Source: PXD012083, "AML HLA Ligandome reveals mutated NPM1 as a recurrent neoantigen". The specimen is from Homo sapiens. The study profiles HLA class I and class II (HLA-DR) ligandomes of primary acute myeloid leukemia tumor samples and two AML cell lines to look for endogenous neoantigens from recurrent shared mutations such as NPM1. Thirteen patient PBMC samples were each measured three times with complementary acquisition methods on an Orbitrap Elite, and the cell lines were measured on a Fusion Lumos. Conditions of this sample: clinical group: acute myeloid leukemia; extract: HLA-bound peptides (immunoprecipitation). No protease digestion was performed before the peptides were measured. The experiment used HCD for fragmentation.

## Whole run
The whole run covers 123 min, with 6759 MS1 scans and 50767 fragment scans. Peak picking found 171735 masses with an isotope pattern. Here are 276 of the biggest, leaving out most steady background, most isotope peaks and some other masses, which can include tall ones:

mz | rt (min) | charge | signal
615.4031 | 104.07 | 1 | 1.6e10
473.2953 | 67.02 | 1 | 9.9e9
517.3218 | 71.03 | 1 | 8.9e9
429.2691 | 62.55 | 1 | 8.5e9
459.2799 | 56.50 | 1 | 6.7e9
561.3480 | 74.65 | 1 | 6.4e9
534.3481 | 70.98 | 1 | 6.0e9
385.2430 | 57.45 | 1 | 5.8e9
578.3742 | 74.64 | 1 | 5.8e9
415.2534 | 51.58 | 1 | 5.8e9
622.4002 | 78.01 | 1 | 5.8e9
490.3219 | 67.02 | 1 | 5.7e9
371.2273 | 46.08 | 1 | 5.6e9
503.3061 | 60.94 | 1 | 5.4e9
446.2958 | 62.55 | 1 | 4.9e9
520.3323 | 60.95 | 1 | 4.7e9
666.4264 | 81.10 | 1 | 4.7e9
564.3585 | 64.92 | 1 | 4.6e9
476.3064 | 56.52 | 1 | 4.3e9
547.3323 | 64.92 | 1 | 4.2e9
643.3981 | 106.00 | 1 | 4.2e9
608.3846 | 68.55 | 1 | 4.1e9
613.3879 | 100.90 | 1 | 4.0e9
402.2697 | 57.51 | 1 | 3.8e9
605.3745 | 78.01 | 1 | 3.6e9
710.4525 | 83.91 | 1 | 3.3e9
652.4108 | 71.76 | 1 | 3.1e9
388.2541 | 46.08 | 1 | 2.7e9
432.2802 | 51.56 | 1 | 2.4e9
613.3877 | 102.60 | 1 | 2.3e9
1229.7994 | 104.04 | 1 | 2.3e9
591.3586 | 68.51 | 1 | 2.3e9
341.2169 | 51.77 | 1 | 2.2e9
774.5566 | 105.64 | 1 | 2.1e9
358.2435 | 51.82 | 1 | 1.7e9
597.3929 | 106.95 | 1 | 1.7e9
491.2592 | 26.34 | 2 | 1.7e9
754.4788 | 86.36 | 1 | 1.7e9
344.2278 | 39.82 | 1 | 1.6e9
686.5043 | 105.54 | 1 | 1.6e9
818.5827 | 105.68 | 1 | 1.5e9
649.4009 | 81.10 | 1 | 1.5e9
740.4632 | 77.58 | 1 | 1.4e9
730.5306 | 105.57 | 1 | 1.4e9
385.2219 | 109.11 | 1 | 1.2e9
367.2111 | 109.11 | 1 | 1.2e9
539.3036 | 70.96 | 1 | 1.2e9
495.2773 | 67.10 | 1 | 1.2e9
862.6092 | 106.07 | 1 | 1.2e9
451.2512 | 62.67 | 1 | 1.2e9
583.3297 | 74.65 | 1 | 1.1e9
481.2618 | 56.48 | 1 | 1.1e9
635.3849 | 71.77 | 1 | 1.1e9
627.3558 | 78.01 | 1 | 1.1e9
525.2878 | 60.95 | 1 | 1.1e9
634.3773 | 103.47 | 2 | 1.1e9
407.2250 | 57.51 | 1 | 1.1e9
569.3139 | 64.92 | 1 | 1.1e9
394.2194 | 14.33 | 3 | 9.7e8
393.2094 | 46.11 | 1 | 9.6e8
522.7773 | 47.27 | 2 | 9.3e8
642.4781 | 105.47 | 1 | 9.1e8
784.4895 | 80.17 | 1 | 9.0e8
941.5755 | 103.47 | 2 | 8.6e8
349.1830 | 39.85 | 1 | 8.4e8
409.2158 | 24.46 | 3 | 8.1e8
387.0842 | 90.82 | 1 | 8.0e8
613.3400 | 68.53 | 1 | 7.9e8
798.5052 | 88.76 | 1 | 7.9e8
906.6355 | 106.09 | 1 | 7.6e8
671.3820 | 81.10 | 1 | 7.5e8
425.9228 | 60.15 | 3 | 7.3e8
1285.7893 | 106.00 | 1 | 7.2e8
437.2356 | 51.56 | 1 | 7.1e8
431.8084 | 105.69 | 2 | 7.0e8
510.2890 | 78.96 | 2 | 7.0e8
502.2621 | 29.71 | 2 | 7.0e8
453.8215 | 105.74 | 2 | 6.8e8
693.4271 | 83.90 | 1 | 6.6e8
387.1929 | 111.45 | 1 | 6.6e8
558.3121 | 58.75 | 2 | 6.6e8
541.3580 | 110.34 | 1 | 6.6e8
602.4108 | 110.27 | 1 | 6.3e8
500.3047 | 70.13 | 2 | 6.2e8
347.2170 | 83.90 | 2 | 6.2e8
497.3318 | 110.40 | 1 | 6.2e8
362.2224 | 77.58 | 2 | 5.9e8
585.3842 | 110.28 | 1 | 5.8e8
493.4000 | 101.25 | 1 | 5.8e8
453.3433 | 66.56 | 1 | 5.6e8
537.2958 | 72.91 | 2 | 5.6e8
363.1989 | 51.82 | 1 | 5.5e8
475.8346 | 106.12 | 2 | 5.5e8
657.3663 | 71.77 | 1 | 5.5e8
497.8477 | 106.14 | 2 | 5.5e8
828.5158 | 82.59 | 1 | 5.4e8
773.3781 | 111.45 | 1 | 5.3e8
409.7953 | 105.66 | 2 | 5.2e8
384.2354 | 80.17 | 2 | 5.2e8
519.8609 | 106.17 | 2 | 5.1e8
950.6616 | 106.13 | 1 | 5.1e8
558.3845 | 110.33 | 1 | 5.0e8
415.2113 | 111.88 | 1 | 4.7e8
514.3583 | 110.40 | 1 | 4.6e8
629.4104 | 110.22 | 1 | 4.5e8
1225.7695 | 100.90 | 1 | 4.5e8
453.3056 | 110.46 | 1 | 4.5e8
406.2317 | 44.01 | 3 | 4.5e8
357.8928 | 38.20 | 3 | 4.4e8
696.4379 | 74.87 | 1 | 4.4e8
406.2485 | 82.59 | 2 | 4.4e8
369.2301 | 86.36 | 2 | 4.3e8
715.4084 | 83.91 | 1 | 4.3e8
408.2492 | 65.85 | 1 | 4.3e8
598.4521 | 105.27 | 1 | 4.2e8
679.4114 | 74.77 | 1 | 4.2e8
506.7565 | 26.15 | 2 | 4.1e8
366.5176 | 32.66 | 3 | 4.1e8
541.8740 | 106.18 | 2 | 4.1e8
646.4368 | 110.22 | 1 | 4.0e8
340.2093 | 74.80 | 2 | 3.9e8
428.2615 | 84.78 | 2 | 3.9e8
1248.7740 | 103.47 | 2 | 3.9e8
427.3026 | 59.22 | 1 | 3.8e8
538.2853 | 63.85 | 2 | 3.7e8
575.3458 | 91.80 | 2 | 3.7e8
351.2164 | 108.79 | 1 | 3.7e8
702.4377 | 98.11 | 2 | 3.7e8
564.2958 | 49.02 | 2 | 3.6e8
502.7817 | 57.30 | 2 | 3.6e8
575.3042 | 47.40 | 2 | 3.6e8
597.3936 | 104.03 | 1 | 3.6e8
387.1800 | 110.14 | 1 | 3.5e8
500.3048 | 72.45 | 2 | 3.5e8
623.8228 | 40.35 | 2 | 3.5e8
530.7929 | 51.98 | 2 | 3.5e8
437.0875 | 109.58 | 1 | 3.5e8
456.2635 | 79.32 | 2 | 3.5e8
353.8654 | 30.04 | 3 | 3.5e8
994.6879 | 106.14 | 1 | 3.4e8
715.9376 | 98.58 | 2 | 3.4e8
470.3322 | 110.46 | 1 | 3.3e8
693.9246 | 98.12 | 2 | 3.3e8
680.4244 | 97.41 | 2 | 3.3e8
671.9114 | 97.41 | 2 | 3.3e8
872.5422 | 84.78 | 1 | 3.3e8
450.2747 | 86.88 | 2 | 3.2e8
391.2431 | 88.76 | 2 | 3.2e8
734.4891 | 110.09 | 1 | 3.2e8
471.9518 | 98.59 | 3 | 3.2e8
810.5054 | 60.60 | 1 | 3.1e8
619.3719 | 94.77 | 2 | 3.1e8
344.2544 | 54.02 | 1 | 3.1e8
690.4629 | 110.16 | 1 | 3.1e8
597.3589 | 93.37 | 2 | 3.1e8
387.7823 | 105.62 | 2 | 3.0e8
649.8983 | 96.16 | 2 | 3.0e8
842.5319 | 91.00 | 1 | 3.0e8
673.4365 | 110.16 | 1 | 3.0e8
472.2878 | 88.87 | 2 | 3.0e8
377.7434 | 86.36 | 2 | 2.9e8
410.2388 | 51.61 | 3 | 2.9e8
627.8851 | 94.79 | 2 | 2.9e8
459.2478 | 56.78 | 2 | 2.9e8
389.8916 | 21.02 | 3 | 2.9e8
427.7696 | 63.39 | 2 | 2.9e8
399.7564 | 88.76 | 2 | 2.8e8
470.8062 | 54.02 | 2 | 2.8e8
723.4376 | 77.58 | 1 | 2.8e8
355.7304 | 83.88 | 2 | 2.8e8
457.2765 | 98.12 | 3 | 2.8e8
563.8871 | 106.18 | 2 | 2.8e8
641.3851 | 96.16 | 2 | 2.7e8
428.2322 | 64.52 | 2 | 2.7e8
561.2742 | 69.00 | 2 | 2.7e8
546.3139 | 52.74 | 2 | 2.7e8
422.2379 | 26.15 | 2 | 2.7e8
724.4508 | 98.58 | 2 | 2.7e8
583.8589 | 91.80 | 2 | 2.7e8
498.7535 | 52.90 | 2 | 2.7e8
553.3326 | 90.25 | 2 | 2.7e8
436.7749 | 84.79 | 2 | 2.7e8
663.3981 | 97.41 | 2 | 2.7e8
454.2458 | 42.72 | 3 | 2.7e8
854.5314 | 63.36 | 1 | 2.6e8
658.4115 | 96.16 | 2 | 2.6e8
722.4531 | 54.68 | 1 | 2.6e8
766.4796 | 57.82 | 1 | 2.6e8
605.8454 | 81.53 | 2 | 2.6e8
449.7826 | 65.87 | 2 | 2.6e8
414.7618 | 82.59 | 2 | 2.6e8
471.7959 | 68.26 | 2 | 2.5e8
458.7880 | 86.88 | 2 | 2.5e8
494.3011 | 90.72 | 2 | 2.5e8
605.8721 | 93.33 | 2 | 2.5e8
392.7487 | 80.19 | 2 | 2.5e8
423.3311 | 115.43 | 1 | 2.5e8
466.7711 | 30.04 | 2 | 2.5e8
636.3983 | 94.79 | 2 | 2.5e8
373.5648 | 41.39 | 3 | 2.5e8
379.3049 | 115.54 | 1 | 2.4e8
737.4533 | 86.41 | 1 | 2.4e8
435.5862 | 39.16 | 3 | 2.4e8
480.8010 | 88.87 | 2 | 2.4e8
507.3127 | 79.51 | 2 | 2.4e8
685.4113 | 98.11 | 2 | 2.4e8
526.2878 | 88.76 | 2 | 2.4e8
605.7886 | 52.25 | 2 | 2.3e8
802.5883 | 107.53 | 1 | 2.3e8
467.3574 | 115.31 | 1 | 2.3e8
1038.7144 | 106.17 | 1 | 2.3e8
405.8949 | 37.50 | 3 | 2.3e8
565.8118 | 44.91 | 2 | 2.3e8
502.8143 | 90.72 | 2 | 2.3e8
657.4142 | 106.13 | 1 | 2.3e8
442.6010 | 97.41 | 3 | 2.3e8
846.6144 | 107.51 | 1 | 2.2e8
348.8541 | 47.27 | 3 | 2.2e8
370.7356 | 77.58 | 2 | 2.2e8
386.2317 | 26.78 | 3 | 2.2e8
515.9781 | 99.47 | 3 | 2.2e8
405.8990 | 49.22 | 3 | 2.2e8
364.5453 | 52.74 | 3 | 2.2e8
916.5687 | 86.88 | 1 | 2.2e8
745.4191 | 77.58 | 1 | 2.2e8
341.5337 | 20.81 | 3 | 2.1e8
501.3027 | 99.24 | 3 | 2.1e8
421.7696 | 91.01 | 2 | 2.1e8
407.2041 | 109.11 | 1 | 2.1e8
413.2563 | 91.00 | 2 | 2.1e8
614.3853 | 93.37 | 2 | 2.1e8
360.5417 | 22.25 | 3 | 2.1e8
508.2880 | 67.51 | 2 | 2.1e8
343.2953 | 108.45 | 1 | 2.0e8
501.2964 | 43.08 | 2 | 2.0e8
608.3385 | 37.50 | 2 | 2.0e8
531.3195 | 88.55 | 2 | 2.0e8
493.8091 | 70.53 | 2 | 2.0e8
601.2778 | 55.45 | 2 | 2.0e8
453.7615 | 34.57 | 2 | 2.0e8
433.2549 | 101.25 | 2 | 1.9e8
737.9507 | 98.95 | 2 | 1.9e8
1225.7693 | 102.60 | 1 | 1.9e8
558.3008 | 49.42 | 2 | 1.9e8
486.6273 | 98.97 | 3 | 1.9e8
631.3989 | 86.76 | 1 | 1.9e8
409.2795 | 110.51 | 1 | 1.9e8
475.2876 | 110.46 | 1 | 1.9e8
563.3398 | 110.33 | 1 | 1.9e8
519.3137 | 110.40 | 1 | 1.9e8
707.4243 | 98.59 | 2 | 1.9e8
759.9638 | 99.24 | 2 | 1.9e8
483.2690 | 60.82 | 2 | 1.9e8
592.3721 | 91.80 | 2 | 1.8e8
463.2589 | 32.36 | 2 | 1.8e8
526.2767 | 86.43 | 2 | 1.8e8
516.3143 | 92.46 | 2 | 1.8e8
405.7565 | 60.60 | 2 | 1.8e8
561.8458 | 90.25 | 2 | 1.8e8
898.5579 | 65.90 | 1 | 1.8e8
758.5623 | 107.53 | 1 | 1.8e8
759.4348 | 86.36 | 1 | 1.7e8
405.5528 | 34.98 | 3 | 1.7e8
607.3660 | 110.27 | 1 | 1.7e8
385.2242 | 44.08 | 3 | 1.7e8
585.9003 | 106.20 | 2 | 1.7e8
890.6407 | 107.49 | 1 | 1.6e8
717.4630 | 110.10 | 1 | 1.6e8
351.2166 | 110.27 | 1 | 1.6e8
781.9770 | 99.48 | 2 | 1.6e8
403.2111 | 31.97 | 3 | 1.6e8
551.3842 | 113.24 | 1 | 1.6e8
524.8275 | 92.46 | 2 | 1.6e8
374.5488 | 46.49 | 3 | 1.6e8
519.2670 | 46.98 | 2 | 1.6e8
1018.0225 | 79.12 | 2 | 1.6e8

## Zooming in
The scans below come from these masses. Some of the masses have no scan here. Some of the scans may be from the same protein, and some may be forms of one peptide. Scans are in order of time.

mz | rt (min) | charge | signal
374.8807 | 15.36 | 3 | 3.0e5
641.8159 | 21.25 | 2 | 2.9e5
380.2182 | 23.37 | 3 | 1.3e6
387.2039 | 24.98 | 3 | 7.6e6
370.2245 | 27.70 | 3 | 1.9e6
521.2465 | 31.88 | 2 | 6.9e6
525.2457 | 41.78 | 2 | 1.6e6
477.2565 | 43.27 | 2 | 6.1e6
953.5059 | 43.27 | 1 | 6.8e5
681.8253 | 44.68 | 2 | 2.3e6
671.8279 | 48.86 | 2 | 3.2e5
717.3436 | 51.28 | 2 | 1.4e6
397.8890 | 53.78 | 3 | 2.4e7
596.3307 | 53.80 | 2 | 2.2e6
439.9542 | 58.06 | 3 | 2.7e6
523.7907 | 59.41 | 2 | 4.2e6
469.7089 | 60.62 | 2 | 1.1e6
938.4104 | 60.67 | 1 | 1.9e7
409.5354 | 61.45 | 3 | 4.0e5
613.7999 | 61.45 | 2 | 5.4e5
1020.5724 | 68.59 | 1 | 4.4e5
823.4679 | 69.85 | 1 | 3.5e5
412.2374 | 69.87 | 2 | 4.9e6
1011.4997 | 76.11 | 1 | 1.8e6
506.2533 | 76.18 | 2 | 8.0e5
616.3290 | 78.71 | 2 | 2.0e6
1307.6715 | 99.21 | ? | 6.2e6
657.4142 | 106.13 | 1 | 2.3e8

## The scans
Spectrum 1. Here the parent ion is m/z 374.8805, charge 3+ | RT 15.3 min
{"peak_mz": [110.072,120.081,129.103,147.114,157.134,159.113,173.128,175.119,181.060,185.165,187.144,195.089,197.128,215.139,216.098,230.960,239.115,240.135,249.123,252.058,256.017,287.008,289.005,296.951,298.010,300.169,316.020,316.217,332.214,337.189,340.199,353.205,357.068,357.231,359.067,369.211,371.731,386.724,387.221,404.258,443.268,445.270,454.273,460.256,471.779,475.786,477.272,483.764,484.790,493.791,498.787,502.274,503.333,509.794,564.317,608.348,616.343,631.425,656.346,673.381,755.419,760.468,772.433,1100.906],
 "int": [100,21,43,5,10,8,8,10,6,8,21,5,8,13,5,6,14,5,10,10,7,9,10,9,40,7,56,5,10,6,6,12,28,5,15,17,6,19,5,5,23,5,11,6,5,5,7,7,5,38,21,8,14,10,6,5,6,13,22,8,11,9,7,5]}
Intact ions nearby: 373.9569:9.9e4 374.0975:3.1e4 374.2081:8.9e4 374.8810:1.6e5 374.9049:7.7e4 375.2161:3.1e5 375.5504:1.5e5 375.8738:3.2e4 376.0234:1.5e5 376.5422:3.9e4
Annotation:
y4	503.333
y5 +K	631.425
y5^2	316.217
y6 +E	760.468
y7^2 +F	454.273
b2 +SQ	216.098
y6-18^2	371.731
y7-18^2	445.270
y8-17^2	509.794
immonium F	120.081
Candidates: {"SQFEKTRKV": "90%"}
Source protein: DNA-directed RNA polymerase III subunit RPC2 (POLR3B, Q9NW08)

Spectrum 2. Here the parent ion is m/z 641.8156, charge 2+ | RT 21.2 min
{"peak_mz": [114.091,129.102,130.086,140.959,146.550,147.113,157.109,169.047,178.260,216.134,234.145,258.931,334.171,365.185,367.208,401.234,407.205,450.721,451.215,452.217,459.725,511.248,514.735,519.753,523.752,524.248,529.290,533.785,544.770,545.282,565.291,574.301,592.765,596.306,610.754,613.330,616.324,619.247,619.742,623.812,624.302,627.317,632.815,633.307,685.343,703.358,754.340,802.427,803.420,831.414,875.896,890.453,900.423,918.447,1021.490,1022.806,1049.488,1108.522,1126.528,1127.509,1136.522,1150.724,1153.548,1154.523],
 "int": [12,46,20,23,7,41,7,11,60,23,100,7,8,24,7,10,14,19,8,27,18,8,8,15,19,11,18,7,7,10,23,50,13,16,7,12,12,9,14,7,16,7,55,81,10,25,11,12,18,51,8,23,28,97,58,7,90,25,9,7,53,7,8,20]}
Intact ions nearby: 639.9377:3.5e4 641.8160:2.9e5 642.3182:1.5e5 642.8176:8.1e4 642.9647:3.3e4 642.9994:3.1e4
Annotation:
y1 +K	147.113
y2 +S	234.145
y3 +M	365.185
y4 +S	452.217
y7 +SSQ	754.340
y10 +IMQ	1126.528
b3 +RIM	401.234
b4 +Q	529.290
b5 +S	616.324
b6 +S	703.358
b7 +Q	831.414
b8 +S	918.447
b8^2	459.725
b9 +M	1049.488
b10 +S	1136.522
y1-18	129.102
y1-17	130.086
y2-18	216.134
y10-18	1108.522
b6-18	685.343
b7-18^2	407.205
b8-18^2	450.721
b8-17^2	451.215
a7	803.420
a8	890.453
a9	1021.490
precursor-18^2	632.815
precursor-17^2	633.307
Candidates: {"RIMQSSQSMSK": "99%"}
Source protein: Attractin (ATRN, O75882)

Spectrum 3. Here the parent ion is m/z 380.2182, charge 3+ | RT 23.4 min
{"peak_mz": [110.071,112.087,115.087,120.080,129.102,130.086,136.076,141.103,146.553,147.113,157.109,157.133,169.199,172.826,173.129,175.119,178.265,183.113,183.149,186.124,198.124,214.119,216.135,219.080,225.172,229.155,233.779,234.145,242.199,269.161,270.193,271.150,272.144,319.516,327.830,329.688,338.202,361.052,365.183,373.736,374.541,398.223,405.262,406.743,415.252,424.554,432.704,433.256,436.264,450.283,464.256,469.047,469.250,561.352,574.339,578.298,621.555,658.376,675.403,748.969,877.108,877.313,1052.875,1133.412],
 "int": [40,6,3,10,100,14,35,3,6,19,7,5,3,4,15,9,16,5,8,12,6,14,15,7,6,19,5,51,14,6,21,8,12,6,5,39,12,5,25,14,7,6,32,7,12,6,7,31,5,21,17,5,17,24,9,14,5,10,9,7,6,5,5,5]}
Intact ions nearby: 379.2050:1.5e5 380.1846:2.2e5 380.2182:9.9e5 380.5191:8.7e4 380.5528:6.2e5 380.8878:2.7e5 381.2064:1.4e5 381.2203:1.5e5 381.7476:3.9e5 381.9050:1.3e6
Annotation:
y1 +K	147.113
y2 +S	234.145
y3 +M	365.183
y4 +V	464.256
y5 +N	578.298
b2 +RI	270.193
b3 +Y	433.256
b4 +K	561.352
b5 +N	675.403
b5^2	338.202
y1-18	129.102
y1-17	130.086
y2-18	216.135
b5-17	658.376
b5-17^2	329.688
a2	242.199
a3	405.262
precursor-17^3	374.541
internal NV-28	186.124
internal NV	214.119
internal MS	219.080
immonium R-17	112.087
immonium Y	136.076
Candidates: {"RIYKNVMSK": "99%"}
Source protein: Long-chain-fatty-acid--CoA ligase 4 (ACSL4, O60488)

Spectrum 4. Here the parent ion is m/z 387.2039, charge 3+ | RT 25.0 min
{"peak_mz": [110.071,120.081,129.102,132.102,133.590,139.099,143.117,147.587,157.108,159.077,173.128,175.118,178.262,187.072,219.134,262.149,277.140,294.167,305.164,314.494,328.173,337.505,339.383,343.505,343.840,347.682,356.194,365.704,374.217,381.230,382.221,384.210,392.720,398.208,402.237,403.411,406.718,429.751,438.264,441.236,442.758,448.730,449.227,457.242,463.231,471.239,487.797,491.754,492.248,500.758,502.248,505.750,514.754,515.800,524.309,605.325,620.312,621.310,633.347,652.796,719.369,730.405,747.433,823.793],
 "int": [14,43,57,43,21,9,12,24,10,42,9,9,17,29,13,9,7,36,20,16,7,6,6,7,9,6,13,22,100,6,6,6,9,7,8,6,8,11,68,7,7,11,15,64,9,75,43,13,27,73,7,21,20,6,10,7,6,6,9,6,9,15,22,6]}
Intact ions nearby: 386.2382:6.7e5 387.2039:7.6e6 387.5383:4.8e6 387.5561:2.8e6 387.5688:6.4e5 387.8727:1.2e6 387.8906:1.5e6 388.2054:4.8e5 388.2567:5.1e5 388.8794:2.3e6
Annotation:
y1 +L	132.102
y2 +S	219.134
y4 +TE	449.227
y5 +R	605.325
y6 +N	719.369
y8^2 +HF	502.248
b2 +RH	294.167
b2^2	147.587
b3 +F	441.236
b5^2 +NR	356.194
b6^2 +T	406.718
b7^2 +E	471.239
b8^2 +S	514.754
b2-17	277.140
b5-17^2	347.682
b6-17^2	398.208
b8-18^2	505.750
immonium H	110.071
immonium F	120.081
Candidates: {"RHFNRTESL": "99%"}
Source protein: Cyclic AMP-dependent transcription factor ATF-6 beta (ATF6B, Q99941)

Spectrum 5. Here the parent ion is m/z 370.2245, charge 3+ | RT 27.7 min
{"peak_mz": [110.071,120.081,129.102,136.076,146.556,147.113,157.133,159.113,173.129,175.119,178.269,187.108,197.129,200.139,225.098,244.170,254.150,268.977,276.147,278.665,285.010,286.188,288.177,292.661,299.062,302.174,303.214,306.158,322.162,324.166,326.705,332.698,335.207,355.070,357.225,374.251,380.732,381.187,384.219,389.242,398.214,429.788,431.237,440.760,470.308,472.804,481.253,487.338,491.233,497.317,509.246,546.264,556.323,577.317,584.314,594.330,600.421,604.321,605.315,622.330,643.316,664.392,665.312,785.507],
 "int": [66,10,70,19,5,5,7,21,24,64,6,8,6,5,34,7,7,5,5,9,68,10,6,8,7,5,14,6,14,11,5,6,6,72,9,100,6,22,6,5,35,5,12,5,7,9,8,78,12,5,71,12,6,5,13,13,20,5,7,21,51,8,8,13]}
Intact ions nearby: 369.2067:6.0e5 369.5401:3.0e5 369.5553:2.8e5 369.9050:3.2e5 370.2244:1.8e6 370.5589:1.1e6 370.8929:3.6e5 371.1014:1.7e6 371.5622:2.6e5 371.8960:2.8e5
Annotation:
y1 +R	175.119
y2 +K	303.214
y3 +A	374.251
y4 +I	487.338
y4^2	244.170
y5 +I	600.421
y7 +GQ	785.507
b2 +HS	225.098
b3 +V	324.166
b4 +G	381.187
b5 +Q	509.246
b6 +I	622.330
y2-17	286.188
y3-17	357.225
y4-17	470.308
b3-18	306.158
b5-18	491.233
b6-18	604.321
a5	481.253
internal SV-28	159.113
internal SV	187.108
internal AK	200.139
immonium H	110.071
Candidates: {"HSVGQIIAKR": "99%"}
Source protein: Maestro heat-like repeat-containing protein family member 1 (MROH1, Q8NDA8)

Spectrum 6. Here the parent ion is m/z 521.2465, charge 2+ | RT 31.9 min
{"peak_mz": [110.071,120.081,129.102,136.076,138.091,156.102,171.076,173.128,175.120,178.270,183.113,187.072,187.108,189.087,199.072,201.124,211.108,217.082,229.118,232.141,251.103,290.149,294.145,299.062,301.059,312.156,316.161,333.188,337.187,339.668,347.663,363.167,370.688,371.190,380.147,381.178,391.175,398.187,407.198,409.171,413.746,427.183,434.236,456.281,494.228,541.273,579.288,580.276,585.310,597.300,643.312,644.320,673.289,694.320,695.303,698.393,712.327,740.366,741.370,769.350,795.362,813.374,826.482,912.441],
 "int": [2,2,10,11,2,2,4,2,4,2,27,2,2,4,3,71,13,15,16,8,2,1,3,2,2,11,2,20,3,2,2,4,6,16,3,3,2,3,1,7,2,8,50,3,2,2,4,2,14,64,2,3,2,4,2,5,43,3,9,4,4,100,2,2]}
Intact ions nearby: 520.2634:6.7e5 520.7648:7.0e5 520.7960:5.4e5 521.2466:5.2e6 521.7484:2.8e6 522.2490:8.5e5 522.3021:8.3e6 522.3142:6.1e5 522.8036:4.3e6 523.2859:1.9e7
Annotation:
y1 +R	175.120
y2 +G	232.141
y3 +T	333.188
y4 +T	434.236
y5 +Y	597.300
y6 +D	712.327
y7 +T	813.374
y8 +V	912.441
b2 +EV	229.118
y3-17	316.161
y5-18	579.288
y5-17	580.276
y5-18^2	290.149
y6-18	694.320
y6-17	695.303
y6-18^2	347.663
y7-18	795.362
y7-18^2	398.187
b2-18	211.108
b3-18	312.156
b4-18	427.183
a2	201.124
internal TD-28	189.087
internal TD-18	199.072
internal TD	217.082
internal TDY	380.147
immonium Y	136.076
Candidates: {"EVTDYTTGR": "99%"}
Source protein: Long-chain-fatty-acid--CoA ligase 4 (ACSL4, O60488)

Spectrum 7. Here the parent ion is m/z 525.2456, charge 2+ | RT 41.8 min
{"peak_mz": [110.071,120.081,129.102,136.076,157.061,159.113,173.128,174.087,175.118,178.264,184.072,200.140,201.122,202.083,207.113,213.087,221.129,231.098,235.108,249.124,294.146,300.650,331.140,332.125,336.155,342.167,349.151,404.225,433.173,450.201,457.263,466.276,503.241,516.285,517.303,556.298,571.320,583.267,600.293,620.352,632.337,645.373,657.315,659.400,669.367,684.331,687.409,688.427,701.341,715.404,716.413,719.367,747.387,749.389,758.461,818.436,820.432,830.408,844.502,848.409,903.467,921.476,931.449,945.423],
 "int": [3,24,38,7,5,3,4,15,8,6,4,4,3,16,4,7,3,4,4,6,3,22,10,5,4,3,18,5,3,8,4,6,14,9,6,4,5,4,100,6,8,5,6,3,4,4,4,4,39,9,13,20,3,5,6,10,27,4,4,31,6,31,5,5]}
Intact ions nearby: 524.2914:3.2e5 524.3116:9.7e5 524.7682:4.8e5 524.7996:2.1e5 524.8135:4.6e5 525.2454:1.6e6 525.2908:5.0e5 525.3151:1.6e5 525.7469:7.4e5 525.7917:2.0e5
Annotation:
y1 +R	175.118
y4 +PCQ	503.241
y5 +P	600.293
y5^2	300.650
y6 +T	701.341
y7 +F	848.409
b2 +NS	202.083
b3 +F	349.151
b4 +T	450.201
y5-17	583.267
y6-18^2	342.167
b2-18	184.072
b3-18	331.140
b3-17	332.125
b4-17	433.173
a2	174.087
internal SF-28	207.113
internal FT-28	221.129
internal SF	235.108
internal FT	249.124
internal SFT	336.155
immonium F	120.081
Candidates: {"NSFTPPCQR": "99%"}
Source protein: Acetyl-CoA carboxylase 1 (ACACA, Q13085)

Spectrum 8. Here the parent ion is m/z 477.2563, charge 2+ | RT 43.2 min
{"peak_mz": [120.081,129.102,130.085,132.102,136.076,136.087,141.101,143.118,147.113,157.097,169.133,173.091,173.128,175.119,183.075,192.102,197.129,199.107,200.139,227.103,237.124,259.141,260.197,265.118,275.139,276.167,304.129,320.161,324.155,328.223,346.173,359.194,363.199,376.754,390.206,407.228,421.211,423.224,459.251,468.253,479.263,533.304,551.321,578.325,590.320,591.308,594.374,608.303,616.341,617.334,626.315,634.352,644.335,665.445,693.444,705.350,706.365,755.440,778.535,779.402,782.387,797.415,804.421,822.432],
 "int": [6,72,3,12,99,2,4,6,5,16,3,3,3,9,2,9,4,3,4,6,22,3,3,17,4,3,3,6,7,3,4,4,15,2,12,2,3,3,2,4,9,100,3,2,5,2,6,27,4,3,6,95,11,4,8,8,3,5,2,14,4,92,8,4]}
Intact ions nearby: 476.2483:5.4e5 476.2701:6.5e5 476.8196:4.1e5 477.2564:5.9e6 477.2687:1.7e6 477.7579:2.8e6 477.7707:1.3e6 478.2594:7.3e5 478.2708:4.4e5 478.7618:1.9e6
Annotation:
y1 +R	175.119
y2 +T	276.167
y3 +S	363.199
y5 +GL	533.304
y6 +T	634.352
y7 +Y	797.415
b2 +GV	157.097
b3 +Y	320.161
b4 +T	421.211
b6 +GL	591.308
y2-17	259.141
y3-17	346.173
y6-18	616.341
y7-18^2	390.206
a2	129.102
precursor-18^2	468.253
internal YT-28	237.124
internal YT	265.118
internal TGLS	359.194
immonium Y	136.076
Candidates: {"GVYTGLSTR": "99%"}
Source protein: High affinity immunoglobulin epsilon receptor subunit gamma (FCER1G, P30273)

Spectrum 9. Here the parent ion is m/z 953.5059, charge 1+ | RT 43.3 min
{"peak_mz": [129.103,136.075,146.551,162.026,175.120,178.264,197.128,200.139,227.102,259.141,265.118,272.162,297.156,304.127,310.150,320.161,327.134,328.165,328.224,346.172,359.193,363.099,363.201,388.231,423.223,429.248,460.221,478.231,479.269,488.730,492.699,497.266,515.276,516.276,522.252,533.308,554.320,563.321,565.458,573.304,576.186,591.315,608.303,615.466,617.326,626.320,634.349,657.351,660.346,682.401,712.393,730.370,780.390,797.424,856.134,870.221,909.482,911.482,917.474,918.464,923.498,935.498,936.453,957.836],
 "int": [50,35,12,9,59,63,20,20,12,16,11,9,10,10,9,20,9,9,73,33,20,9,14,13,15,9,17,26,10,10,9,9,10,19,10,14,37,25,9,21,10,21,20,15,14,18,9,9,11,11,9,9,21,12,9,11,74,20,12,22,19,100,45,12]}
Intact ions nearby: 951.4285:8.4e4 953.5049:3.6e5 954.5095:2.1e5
The same neutral mass as scan 8, at another charge and at about the same time. The peaks in common include that scan's b3, b6, y1, y3, y5, y6 and y7.
Annotation:
y1 +R	175.120
y3 +ST	363.201
y5 +GL	533.308
y6 +T	634.349
y7 +Y	797.424
b3 +GVY	320.161
b5 +TG	478.231
b6 +L	591.315
y5-17	516.276
y6-17	617.326
y7-17	780.390
b5-18	460.221
b6-18	573.304
b7-18	660.346
a2	129.103
a6	563.321
precursor-18	935.498
internal TGL	272.162
internal TGLS	359.193
immonium Y	136.075
Candidates: {"GVYTGLSTR": "99%"}
Source protein: High affinity immunoglobulin epsilon receptor subunit gamma (FCER1G, P30273)

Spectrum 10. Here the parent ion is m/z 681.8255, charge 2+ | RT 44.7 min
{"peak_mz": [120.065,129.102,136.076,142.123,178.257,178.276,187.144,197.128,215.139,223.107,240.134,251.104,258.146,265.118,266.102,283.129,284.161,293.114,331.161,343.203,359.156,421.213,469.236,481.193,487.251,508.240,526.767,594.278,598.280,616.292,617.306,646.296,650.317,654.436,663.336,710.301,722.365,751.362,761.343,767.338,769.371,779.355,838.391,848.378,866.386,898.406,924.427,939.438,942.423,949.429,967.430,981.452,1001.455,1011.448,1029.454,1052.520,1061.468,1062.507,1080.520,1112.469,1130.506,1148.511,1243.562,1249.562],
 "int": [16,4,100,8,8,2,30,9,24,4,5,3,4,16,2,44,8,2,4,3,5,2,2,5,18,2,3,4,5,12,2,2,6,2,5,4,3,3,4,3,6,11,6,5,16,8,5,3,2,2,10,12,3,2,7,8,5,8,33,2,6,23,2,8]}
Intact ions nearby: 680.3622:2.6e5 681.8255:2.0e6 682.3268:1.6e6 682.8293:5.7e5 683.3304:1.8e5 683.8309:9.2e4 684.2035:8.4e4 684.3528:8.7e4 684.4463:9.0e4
Annotation:
y1 +T	120.065
y2 +Y	283.129
y7	769.371
y8 +E	898.406
y9 +Y	1061.468
y10 +S	1148.511
y11 +T	1249.562
b2 +IT	215.139
b5 +SYE	594.278
b6 +K	722.365
b8 +SD	924.427
b9 +G	981.452
b10 +V	1080.520
y2-18	265.118
y4-18	421.213
y7-18	751.362
y10-18	1130.506
b2-18	197.128
b3-18	284.161
b10-18	1062.507
a2	187.144
a10	1052.520
internal SY-28	223.107
internal EK-18	240.134
internal SY	251.104
internal EK	258.146
internal YE	293.114
internal KSD	331.161
internal SDGV	359.156
internal TSYE	481.193
internal SYEK	508.240
immonium Y	136.076
Candidates: {"ITSYEKSDGVYT": "99%"}
Source protein: High affinity immunoglobulin epsilon receptor subunit gamma (FCER1G, P30273)

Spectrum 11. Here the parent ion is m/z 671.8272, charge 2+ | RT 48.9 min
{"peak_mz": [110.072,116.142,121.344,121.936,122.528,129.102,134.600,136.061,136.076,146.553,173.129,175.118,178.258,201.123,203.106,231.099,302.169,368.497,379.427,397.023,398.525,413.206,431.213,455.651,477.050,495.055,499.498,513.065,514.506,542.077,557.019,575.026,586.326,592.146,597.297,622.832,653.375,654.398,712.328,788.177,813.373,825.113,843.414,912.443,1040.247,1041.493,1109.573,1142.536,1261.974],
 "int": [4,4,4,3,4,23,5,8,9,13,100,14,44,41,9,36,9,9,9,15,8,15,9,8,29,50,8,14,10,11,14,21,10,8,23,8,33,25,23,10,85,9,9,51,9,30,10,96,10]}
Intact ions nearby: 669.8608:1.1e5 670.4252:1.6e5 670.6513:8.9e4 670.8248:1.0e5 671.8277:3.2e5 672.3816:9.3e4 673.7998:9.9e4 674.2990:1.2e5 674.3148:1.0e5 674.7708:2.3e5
Against scan 6, this peptide measures about 301.16 Da heavier. Recurring here: that scan's y1, y5, y6, y7 and y8.
Annotation:
y1 +R	175.118
y5	597.297
y6 +D	712.328
y7 +T	813.373
y8 +V	912.443
y9 +E	1041.493
y10 +T	1142.536
b2 +TV	201.123
b3 +T	302.169
b4 +E	431.213
b4-18	413.206
a2	173.129
internal TE	231.099
immonium Y	136.076
Candidates: {"TVTEVTDYTTGR": "99%"}
Source protein: Long-chain-fatty-acid--CoA ligase 4 (ACSL4, O60488)

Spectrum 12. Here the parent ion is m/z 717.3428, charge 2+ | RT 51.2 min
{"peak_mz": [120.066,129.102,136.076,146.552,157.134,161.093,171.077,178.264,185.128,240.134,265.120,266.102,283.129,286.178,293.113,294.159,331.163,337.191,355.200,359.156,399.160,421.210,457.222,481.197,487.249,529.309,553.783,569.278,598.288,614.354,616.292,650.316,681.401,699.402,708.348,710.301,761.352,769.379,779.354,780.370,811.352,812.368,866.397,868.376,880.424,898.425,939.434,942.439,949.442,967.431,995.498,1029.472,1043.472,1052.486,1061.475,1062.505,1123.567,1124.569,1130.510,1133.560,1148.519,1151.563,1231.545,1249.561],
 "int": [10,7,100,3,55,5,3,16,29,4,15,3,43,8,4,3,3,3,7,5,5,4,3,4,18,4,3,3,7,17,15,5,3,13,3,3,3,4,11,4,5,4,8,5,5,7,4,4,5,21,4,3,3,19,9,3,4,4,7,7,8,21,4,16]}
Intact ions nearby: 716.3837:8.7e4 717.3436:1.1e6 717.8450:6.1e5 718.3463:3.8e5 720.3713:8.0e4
Compared with scan 10, this peptide measures about 71.03 Da heavier. Recurring here: scan 10's y1, y2, y7, y8, y9, y10 and y11. Moved by the same mass: that scan's b2 to 286.178 (b3 here), b9 to 1052.486 (b10 here), b10 to 1151.563 (b11 here).
Annotation:
y1 +T	120.066
y2 +Y	283.129
y7	769.379
y8 +E	898.425
y9 +Y	1061.475
y10 +S	1148.519
y11 +T	1249.561
b2 +AI	185.128
b3 +T	286.178
b8	880.424
b10 +DG	1052.486
b11 +V	1151.563
y2-18	265.120
y4-18	421.210
y9-18	1043.472
y10-18	1130.510
y11-18	1231.545
b4-18	355.200
b11-18	1133.560
a2	157.134
a11	1123.567
precursor-18^2	708.348
internal YE	293.113
internal KSD	331.163
internal SDGV	359.156
internal TSYE	481.197
immonium Y	136.076
a11 isotope	1124.569
Candidates: {"AITSYEKSDGVYT": "99%"}
Source protein: High affinity immunoglobulin epsilon receptor subunit gamma (FCER1G, P30273)

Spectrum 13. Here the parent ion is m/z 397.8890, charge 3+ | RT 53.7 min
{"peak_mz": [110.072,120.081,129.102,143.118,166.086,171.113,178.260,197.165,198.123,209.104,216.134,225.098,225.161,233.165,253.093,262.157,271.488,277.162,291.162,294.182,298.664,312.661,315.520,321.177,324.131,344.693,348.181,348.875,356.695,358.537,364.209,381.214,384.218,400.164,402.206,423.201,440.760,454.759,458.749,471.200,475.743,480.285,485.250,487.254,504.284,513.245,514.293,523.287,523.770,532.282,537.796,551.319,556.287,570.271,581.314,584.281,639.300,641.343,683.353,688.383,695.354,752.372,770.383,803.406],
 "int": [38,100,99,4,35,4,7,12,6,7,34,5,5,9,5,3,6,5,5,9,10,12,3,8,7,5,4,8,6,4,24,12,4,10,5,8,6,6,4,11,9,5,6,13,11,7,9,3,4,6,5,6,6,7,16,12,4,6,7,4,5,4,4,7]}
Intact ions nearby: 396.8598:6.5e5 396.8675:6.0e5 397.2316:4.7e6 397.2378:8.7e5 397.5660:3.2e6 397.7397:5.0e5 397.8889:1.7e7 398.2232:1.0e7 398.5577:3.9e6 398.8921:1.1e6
Annotation:
y1 +F	166.086
y2 +K	294.182
y3 +S	381.214
y4 +V	480.285
y5 +A	551.319
y6 +H	688.383
y6^2	344.693
y7 +D	803.406
y7^2	402.206
y8^2 +F	475.743
y9^2 +L	532.282
b4	504.284
b5 +H	641.343
b5^2	321.177
b6^2 +A	356.695
y9-17^2	523.770
b2-17	225.161
b4-17	487.254
b5-17^2	312.661
b6-17	695.354
b6-17^2	348.181
internal AV-28	143.118
internal AV	171.113
internal SK-18	198.123
internal HA	209.104
internal SK	216.134
internal DH-28	225.098
internal DH	253.093
internal DHA	324.131
internal FDH	400.164
internal DHAV	423.201
internal FDHA	471.200
internal LFDH	513.245
immonium H	110.072
immonium F	120.081
Candidates: {"KLFDHAVSKF": "99%"}
Source protein: Long-chain-fatty-acid--CoA ligase 4 (ACSL4, O60488)

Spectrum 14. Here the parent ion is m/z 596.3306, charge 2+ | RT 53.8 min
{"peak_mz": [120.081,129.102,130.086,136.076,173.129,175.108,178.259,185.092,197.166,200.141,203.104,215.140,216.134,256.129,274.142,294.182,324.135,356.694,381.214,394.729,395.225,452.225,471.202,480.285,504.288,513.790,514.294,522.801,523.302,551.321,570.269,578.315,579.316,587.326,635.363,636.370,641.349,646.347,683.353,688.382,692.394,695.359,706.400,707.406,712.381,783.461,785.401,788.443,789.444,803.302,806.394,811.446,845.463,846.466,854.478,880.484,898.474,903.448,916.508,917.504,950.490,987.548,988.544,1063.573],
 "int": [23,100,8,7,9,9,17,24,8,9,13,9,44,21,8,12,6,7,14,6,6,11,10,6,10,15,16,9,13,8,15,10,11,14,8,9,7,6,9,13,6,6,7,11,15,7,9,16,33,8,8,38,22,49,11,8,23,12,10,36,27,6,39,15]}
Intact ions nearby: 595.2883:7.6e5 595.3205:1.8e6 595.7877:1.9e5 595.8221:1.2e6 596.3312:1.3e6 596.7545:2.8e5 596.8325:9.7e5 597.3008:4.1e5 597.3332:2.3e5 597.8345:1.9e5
Same neutral mass as scan 13, at another charge and at about the same time. Shared peaks include scan 13's b4, b5, b6^2, y2, y3, y4, y5 and y6.
Annotation:
y2 +KF	294.182
y3 +S	381.214
y4 +V	480.285
y5 +A	551.321
y6 +H	688.382
y8 +FD	950.490
y9 +L	1063.573
b4	504.288
b5 +H	641.349
b6 +A	712.381
b6^2	356.694
b7 +V	811.446
b8 +S	898.474
b9^2 +K	513.790
y7-18	785.401
b6-17	695.359
b8-18	880.484
precursor-18^2	587.326
internal DHA	324.135
internal FDHA	471.202
immonium F	120.081
b9^2 isotope	514.294
Candidates: {"KLFDHAVSKF": "99%"}
Source protein: Long-chain-fatty-acid--CoA ligase 4 (ACSL4, O60488)

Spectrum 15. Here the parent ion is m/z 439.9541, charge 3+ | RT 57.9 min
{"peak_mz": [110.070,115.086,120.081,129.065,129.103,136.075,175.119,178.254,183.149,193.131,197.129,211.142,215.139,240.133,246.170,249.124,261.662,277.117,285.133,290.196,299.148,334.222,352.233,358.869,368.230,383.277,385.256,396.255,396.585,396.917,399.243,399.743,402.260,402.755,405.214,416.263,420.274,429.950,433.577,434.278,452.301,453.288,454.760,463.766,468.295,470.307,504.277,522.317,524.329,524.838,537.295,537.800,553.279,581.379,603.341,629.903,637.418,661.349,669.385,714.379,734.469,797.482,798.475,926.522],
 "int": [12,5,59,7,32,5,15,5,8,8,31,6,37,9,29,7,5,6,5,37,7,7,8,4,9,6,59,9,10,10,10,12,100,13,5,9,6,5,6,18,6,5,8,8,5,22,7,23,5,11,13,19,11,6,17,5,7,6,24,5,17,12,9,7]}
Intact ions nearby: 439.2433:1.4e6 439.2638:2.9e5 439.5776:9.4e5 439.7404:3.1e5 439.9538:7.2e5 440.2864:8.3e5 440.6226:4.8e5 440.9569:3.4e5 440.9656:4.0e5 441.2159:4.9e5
Annotation:
y3 +PRL	385.256
y3^2	193.131
y8^2	468.295
y9^2 +L	524.838
y10^2 +L	581.379
b3 +RLL	383.277
b4 +S	470.307
y3-17	368.230
y4-17	524.329
y5-17	637.418
y6-17	734.469
y7-17^2	416.263
b4-18	452.301
b4-17	453.288
precursor-17^3	434.278
Candidates: {"RLLSPPLRPRL": "99%"}
Source protein: Attractin (ATRN, O75882)
Looks chimeric with: EIFEKFHPIR [z=3] - y1 175.119, y4 522.317, y5 669.385, y6 797.482, y7 926.522

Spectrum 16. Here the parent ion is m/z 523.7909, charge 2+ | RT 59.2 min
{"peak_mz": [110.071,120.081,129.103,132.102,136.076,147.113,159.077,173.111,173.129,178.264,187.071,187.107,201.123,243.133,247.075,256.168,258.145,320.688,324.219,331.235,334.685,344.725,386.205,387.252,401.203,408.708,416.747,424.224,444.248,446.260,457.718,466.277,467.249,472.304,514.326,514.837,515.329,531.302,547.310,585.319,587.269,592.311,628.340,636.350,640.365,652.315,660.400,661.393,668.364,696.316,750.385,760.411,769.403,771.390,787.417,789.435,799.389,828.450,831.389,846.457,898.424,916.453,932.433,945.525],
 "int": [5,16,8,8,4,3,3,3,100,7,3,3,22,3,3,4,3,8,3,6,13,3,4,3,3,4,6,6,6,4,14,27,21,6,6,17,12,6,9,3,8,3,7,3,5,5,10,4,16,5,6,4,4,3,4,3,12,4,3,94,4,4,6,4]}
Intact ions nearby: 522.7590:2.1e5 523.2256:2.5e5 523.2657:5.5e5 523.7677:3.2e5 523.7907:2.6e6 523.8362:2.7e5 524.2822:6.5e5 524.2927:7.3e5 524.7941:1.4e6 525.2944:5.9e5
Annotation:
y1 +K	147.113
y3 +AL	331.235
y4 +D	446.260
y5 +T	547.310
y7 +EI	789.435
y8 +G	846.457
y9 +V	945.525
b2 +TV	201.123
b3 +G	258.145
y1-18	129.103
y8-18	828.450
a2	173.129
internal GE-28	159.077
internal GE	187.071
internal EI	243.133
internal GEIT	401.203
Candidates: {"TVGEITDALK": "99%"}
Source protein: Methylmalonyl-CoA mutase, mitochondrial (MMUT, P22033)

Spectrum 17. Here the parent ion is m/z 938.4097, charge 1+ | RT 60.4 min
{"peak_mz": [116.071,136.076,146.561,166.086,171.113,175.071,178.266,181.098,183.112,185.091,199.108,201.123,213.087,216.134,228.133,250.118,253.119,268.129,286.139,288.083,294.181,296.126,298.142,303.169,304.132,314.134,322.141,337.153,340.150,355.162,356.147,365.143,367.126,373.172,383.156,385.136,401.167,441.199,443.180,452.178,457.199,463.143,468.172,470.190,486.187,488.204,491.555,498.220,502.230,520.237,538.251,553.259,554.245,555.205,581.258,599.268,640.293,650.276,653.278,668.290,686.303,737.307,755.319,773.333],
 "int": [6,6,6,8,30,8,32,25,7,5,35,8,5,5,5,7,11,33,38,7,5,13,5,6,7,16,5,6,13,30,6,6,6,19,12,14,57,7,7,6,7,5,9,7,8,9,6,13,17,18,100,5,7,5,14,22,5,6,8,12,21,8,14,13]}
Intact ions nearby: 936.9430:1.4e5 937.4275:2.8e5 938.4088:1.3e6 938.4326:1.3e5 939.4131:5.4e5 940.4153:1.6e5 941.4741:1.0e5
Annotation:
y1 +F	166.086
y2 +S	253.119
y3 +S	340.150
y4 +T	441.199
y5 +P	538.251
y6 +D	653.278
b2 +LG	171.113
b3 +D	286.139
b4 +D	401.167
b5 +P	498.220
b6 +T	599.268
b7 +S	686.303
b8 +S	773.333
y3-18	322.141
y5-18	520.237
b4-18	383.156
b6-18	581.258
b7-18	668.290
b8-18	755.319
a4	373.172
internal SS	175.071
internal PT-18	181.098
internal DP-28	185.091
internal PT	199.108
internal DP	213.087
internal GDD	288.083
internal DPT-18	296.126
internal DPT	314.134
internal GDDP	385.136
Candidates: {"LGDDPTSSF": "99%"}
Source protein: Cyclic AMP-dependent transcription factor ATF-6 beta (ATF6B, Q99941)

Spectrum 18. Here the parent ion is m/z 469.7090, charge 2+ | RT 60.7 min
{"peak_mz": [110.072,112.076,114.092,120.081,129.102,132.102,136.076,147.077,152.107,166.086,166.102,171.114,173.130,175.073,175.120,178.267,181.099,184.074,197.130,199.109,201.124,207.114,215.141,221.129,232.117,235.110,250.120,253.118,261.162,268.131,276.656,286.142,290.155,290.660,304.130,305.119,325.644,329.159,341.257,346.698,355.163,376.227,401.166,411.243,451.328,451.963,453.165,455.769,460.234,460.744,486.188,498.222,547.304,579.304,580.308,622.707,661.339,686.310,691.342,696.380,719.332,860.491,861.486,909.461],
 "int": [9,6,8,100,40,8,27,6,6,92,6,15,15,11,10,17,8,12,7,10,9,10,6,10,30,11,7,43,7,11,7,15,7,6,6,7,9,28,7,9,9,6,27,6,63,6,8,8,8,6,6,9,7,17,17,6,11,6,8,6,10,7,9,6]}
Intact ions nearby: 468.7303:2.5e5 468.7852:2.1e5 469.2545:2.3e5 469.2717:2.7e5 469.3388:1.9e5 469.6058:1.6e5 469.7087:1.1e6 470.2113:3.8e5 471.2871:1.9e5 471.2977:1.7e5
Same neutral mass as scan 17, at another charge and at about the same time. The peaks in common include that scan's b2, b3, b4, b5, b7, y1 and y2.
Annotation:
y1 +F	166.086
y2 +S	253.118
b2 +LG	171.114
b3 +D	286.142
b4 +D	401.166
b5 +P	498.222
b7 +TS	686.310
y2-18	235.110
b3-18	268.131
immonium F	120.081
Candidates: {"LGDDPTSSF": "99%"}
Source protein: Cyclic AMP-dependent transcription factor ATF-6 beta (ATF6B, Q99941)

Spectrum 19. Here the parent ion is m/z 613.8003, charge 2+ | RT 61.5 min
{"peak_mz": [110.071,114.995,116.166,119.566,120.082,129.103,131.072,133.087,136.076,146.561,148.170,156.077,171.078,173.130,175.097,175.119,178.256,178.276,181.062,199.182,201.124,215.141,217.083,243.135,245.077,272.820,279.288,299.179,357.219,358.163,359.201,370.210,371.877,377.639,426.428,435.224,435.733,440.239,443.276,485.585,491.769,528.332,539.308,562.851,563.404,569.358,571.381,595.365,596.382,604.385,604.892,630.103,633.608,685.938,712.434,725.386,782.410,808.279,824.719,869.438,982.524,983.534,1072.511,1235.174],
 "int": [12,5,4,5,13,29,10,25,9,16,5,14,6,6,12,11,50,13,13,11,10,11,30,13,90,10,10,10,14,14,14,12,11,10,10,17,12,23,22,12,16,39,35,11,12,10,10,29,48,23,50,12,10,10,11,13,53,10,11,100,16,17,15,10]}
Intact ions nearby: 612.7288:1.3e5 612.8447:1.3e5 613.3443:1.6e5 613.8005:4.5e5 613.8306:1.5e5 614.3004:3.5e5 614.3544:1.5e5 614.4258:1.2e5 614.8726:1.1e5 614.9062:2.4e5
Annotation:
y1 +H	156.077
y3 +QR	440.239
y4 +V	539.308
y5 +W	725.386
y6 +G	782.410
y7 +S	869.438
y7^2	435.224
y8 +L	982.524
y8^2	491.769
b2 +DE	245.077
b3 +L	358.163
a2	217.083
immonium H	110.071
y8 isotope	983.534
Candidates: {"DELSGWVQRH": "99%"}
Source protein: Cyclic AMP-dependent transcription factor ATF-6 beta (ATF6B, Q99941)

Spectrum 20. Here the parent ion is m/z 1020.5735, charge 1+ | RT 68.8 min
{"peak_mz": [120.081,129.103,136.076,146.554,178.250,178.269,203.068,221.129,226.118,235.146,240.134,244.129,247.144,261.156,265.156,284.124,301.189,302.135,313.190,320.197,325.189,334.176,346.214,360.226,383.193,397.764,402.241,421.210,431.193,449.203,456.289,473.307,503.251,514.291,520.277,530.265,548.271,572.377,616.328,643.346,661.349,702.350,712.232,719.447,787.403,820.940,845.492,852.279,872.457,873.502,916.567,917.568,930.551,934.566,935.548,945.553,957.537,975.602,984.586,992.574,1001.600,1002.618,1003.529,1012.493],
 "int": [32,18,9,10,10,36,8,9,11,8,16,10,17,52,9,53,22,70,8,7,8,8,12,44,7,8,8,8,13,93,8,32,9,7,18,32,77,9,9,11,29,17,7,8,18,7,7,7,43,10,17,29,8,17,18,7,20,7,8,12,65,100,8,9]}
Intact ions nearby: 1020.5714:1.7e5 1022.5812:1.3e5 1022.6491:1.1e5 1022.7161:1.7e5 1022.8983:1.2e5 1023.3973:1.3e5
Annotation:
y2 +NK	261.156
y3 +V	360.226
y4 +I	473.307
y5 +V	572.377
y6 +F	719.447
b2 +DS	203.068
b3 +V	302.135
b4 +F	449.203
b5 +V	548.271
b6 +I	661.349
y1-18	129.103
b4-18	431.193
b5-18	530.265
b6-18	643.346
a4	421.210
a5	520.277
internal SVF	334.176
internal VFV	346.214
immonium F	120.081
Candidates: {"DSVFVIVNK": "99%"}
Source protein: WD repeat-containing protein 75 (WDR75, Q8IWA0)

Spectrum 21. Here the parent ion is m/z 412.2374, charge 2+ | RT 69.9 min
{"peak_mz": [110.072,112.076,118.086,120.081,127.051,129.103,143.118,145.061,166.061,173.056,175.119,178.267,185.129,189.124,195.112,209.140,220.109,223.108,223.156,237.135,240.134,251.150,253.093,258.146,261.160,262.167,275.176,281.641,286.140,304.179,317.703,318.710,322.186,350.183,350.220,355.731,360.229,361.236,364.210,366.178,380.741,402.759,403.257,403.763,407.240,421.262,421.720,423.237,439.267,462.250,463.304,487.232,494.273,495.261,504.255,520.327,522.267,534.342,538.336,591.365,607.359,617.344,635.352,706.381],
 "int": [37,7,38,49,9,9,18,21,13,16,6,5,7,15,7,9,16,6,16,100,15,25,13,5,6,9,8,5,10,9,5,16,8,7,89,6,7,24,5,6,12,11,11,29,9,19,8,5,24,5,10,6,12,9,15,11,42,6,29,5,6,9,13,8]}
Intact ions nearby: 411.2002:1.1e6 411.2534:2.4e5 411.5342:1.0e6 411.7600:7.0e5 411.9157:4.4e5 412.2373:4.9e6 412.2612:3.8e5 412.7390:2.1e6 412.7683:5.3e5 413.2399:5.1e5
Annotation:
y1 +V	118.086
y2 +A	189.124
y4 +HI	439.267
y5 +V	538.336
b2 +DG	173.056
b3 +I	286.140
b5 +VH	522.267
b6 +I	635.352
b5-18	504.255
b6-18	617.344
a2	145.061
a3	258.146
a5	494.273
a6	607.359
internal HIA	322.186
internal IVH	350.220
internal GIVH	407.240
internal IVHI	463.304
immonium H	110.072
Candidates: {"DGIVHIAV": "99%"}
Source protein: Inner nuclear membrane protein Man1 (LEMD3, Q9Y2U8)

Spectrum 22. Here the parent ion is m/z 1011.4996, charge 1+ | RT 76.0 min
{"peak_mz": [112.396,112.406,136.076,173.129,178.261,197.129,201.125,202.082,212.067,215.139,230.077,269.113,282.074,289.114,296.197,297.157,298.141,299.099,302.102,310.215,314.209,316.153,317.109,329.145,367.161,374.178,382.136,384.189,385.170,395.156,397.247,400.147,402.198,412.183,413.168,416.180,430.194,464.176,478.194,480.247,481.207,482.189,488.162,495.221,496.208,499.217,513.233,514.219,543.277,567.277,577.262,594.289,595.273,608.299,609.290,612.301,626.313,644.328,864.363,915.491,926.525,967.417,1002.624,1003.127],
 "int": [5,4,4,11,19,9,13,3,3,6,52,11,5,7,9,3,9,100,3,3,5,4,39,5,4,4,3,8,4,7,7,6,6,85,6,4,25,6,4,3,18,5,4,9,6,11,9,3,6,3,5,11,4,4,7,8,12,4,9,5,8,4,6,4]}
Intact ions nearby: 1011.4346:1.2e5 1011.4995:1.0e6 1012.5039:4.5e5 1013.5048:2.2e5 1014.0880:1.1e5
Annotation:
y2 +SY	269.113
b2 +ND	230.077
b3 +S	317.109
b4 +I	430.194
b5 +I	543.277
b6 +T	644.328
b4-18	412.183
b4-17	413.168
b6-18	626.313
a2	202.082
a3	289.114
a4	402.198
internal SII-18	296.197
internal DSI-18	298.141
internal SII	314.209
internal DSI	316.153
immonium Y	136.076
Candidates: {"NDSIITVSY": "99%"}
Source protein: ATPase family AAA domain-containing protein 5 (ATAD5, Q96QE3)

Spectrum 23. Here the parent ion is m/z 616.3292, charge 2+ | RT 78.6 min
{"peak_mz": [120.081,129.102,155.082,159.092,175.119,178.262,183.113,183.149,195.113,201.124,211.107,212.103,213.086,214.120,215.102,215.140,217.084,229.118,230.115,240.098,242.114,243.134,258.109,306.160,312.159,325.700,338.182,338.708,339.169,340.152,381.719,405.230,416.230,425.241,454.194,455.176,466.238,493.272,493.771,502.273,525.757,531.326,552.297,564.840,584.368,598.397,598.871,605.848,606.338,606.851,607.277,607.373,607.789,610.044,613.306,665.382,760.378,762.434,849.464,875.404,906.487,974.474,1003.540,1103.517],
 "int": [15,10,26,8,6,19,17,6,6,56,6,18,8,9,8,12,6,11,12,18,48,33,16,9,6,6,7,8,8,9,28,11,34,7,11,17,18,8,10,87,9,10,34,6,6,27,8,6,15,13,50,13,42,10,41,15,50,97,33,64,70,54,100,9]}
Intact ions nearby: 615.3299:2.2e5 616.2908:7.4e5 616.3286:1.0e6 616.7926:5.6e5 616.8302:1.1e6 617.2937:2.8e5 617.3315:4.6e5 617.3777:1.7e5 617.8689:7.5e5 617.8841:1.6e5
Annotation:
y1 +R	175.119
y2 +M	306.160
y3 +V	405.230
y4 +F	552.297
y5 +I	665.382
y6 +P	762.434
y6^2	381.719
y7 +S	849.464
y7^2	425.241
y8 +G	906.487
y9 +P	1003.540
y9^2	502.273
b2 +EV	229.118
y7-18^2	416.230
y9-18^2	493.272
b2-18	211.107
a2	201.124
internal PG	155.082
internal PGS	242.114
internal PGSP	339.169
immonium F	120.081
y9-18^2 isotope	493.771
Candidates: {"EVPGSPIFVMR": "99%"}
Source protein: Acetyl-CoA carboxylase 1 (ACACA, Q13085)

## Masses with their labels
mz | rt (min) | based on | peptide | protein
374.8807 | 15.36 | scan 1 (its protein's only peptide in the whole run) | SQFEKTRKV | POLR3B (rests on one peptide)
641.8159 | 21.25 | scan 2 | RIMQSSQSMSK | ATRN
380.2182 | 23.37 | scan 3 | RIYKNVMSK | ACSL4
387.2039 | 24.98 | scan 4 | RHFNRTESL | ATF6B
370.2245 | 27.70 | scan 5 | HSVGQIIAKR | MROH1
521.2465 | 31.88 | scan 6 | EVTDYTTGR | ACSL4
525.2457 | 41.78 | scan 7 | NSFTPPCQR | ACACA
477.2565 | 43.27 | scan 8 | GVYTGLSTR | FCER1G
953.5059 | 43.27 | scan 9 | GVYTGLSTR | FCER1G
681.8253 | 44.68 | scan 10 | ITSYEKSDGVYT | FCER1G
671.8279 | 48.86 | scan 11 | TVTEVTDYTTGR | ACSL4
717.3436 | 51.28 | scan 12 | AITSYEKSDGVYT | FCER1G
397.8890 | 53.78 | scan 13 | KLFDHAVSKF | ACSL4
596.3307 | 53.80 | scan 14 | KLFDHAVSKF | ACSL4
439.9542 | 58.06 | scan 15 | RLLSPPLRPRL | ATRN
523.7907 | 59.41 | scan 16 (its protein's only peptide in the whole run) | TVGEITDALK | MMUT (rests on one peptide)
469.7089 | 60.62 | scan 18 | LGDDPTSSF | ATF6B
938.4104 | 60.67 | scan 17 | LGDDPTSSF | ATF6B
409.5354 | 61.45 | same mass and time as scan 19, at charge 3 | DELSGWVQRH | ATF6B
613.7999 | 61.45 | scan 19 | DELSGWVQRH | ATF6B
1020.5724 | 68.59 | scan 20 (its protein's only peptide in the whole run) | DSVFVIVNK | WDR75 (rests on one peptide)
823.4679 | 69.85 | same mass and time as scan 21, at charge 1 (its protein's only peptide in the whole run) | DGIVHIAV | LEMD3 (rests on one peptide)
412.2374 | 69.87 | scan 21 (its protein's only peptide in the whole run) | DGIVHIAV | LEMD3 (rests on one peptide)
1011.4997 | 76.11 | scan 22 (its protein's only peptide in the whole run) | NDSIITVSY | ATAD5 (rests on one peptide)
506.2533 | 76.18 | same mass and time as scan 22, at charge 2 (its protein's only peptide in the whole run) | NDSIITVSY | ATAD5 (rests on one peptide)
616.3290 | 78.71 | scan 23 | EVPGSPIFVMR | ACACA
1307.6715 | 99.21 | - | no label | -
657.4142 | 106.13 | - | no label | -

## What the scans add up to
- Scans 2 and 15: 2 peptides of Attractin (ATRN, O75882). These scans cover residues 51-61 and 840-850 of its 1429 residues.
- Scans 3, 6, 11, 13 and 14: 4 peptides of Long-chain-fatty-acid--CoA ligase 4 (ACSL4, O60488). These scans cover residues 81-90, 380-388 and 476-487 of its 711 residues.
- Scans 4, 17, 18 and 19: 3 peptides of Cyclic AMP-dependent transcription factor ATF-6 beta (ATF6B, Q99941). These scans cover residues 136-144, 502-510 and 514-523 of its 703 residues.
- Scans 7 and 23: 2 peptides of Acetyl-CoA carboxylase 1 (ACACA, Q13085). These scans cover residues 340-350 and 1224-1232 of its 2346 residues.
- Scans 8, 9, 10 and 12: 3 peptides of High affinity immunoglobulin epsilon receptor subunit gamma (FCER1G, P30273). These scans cover residues 54-71 of its 86 residues.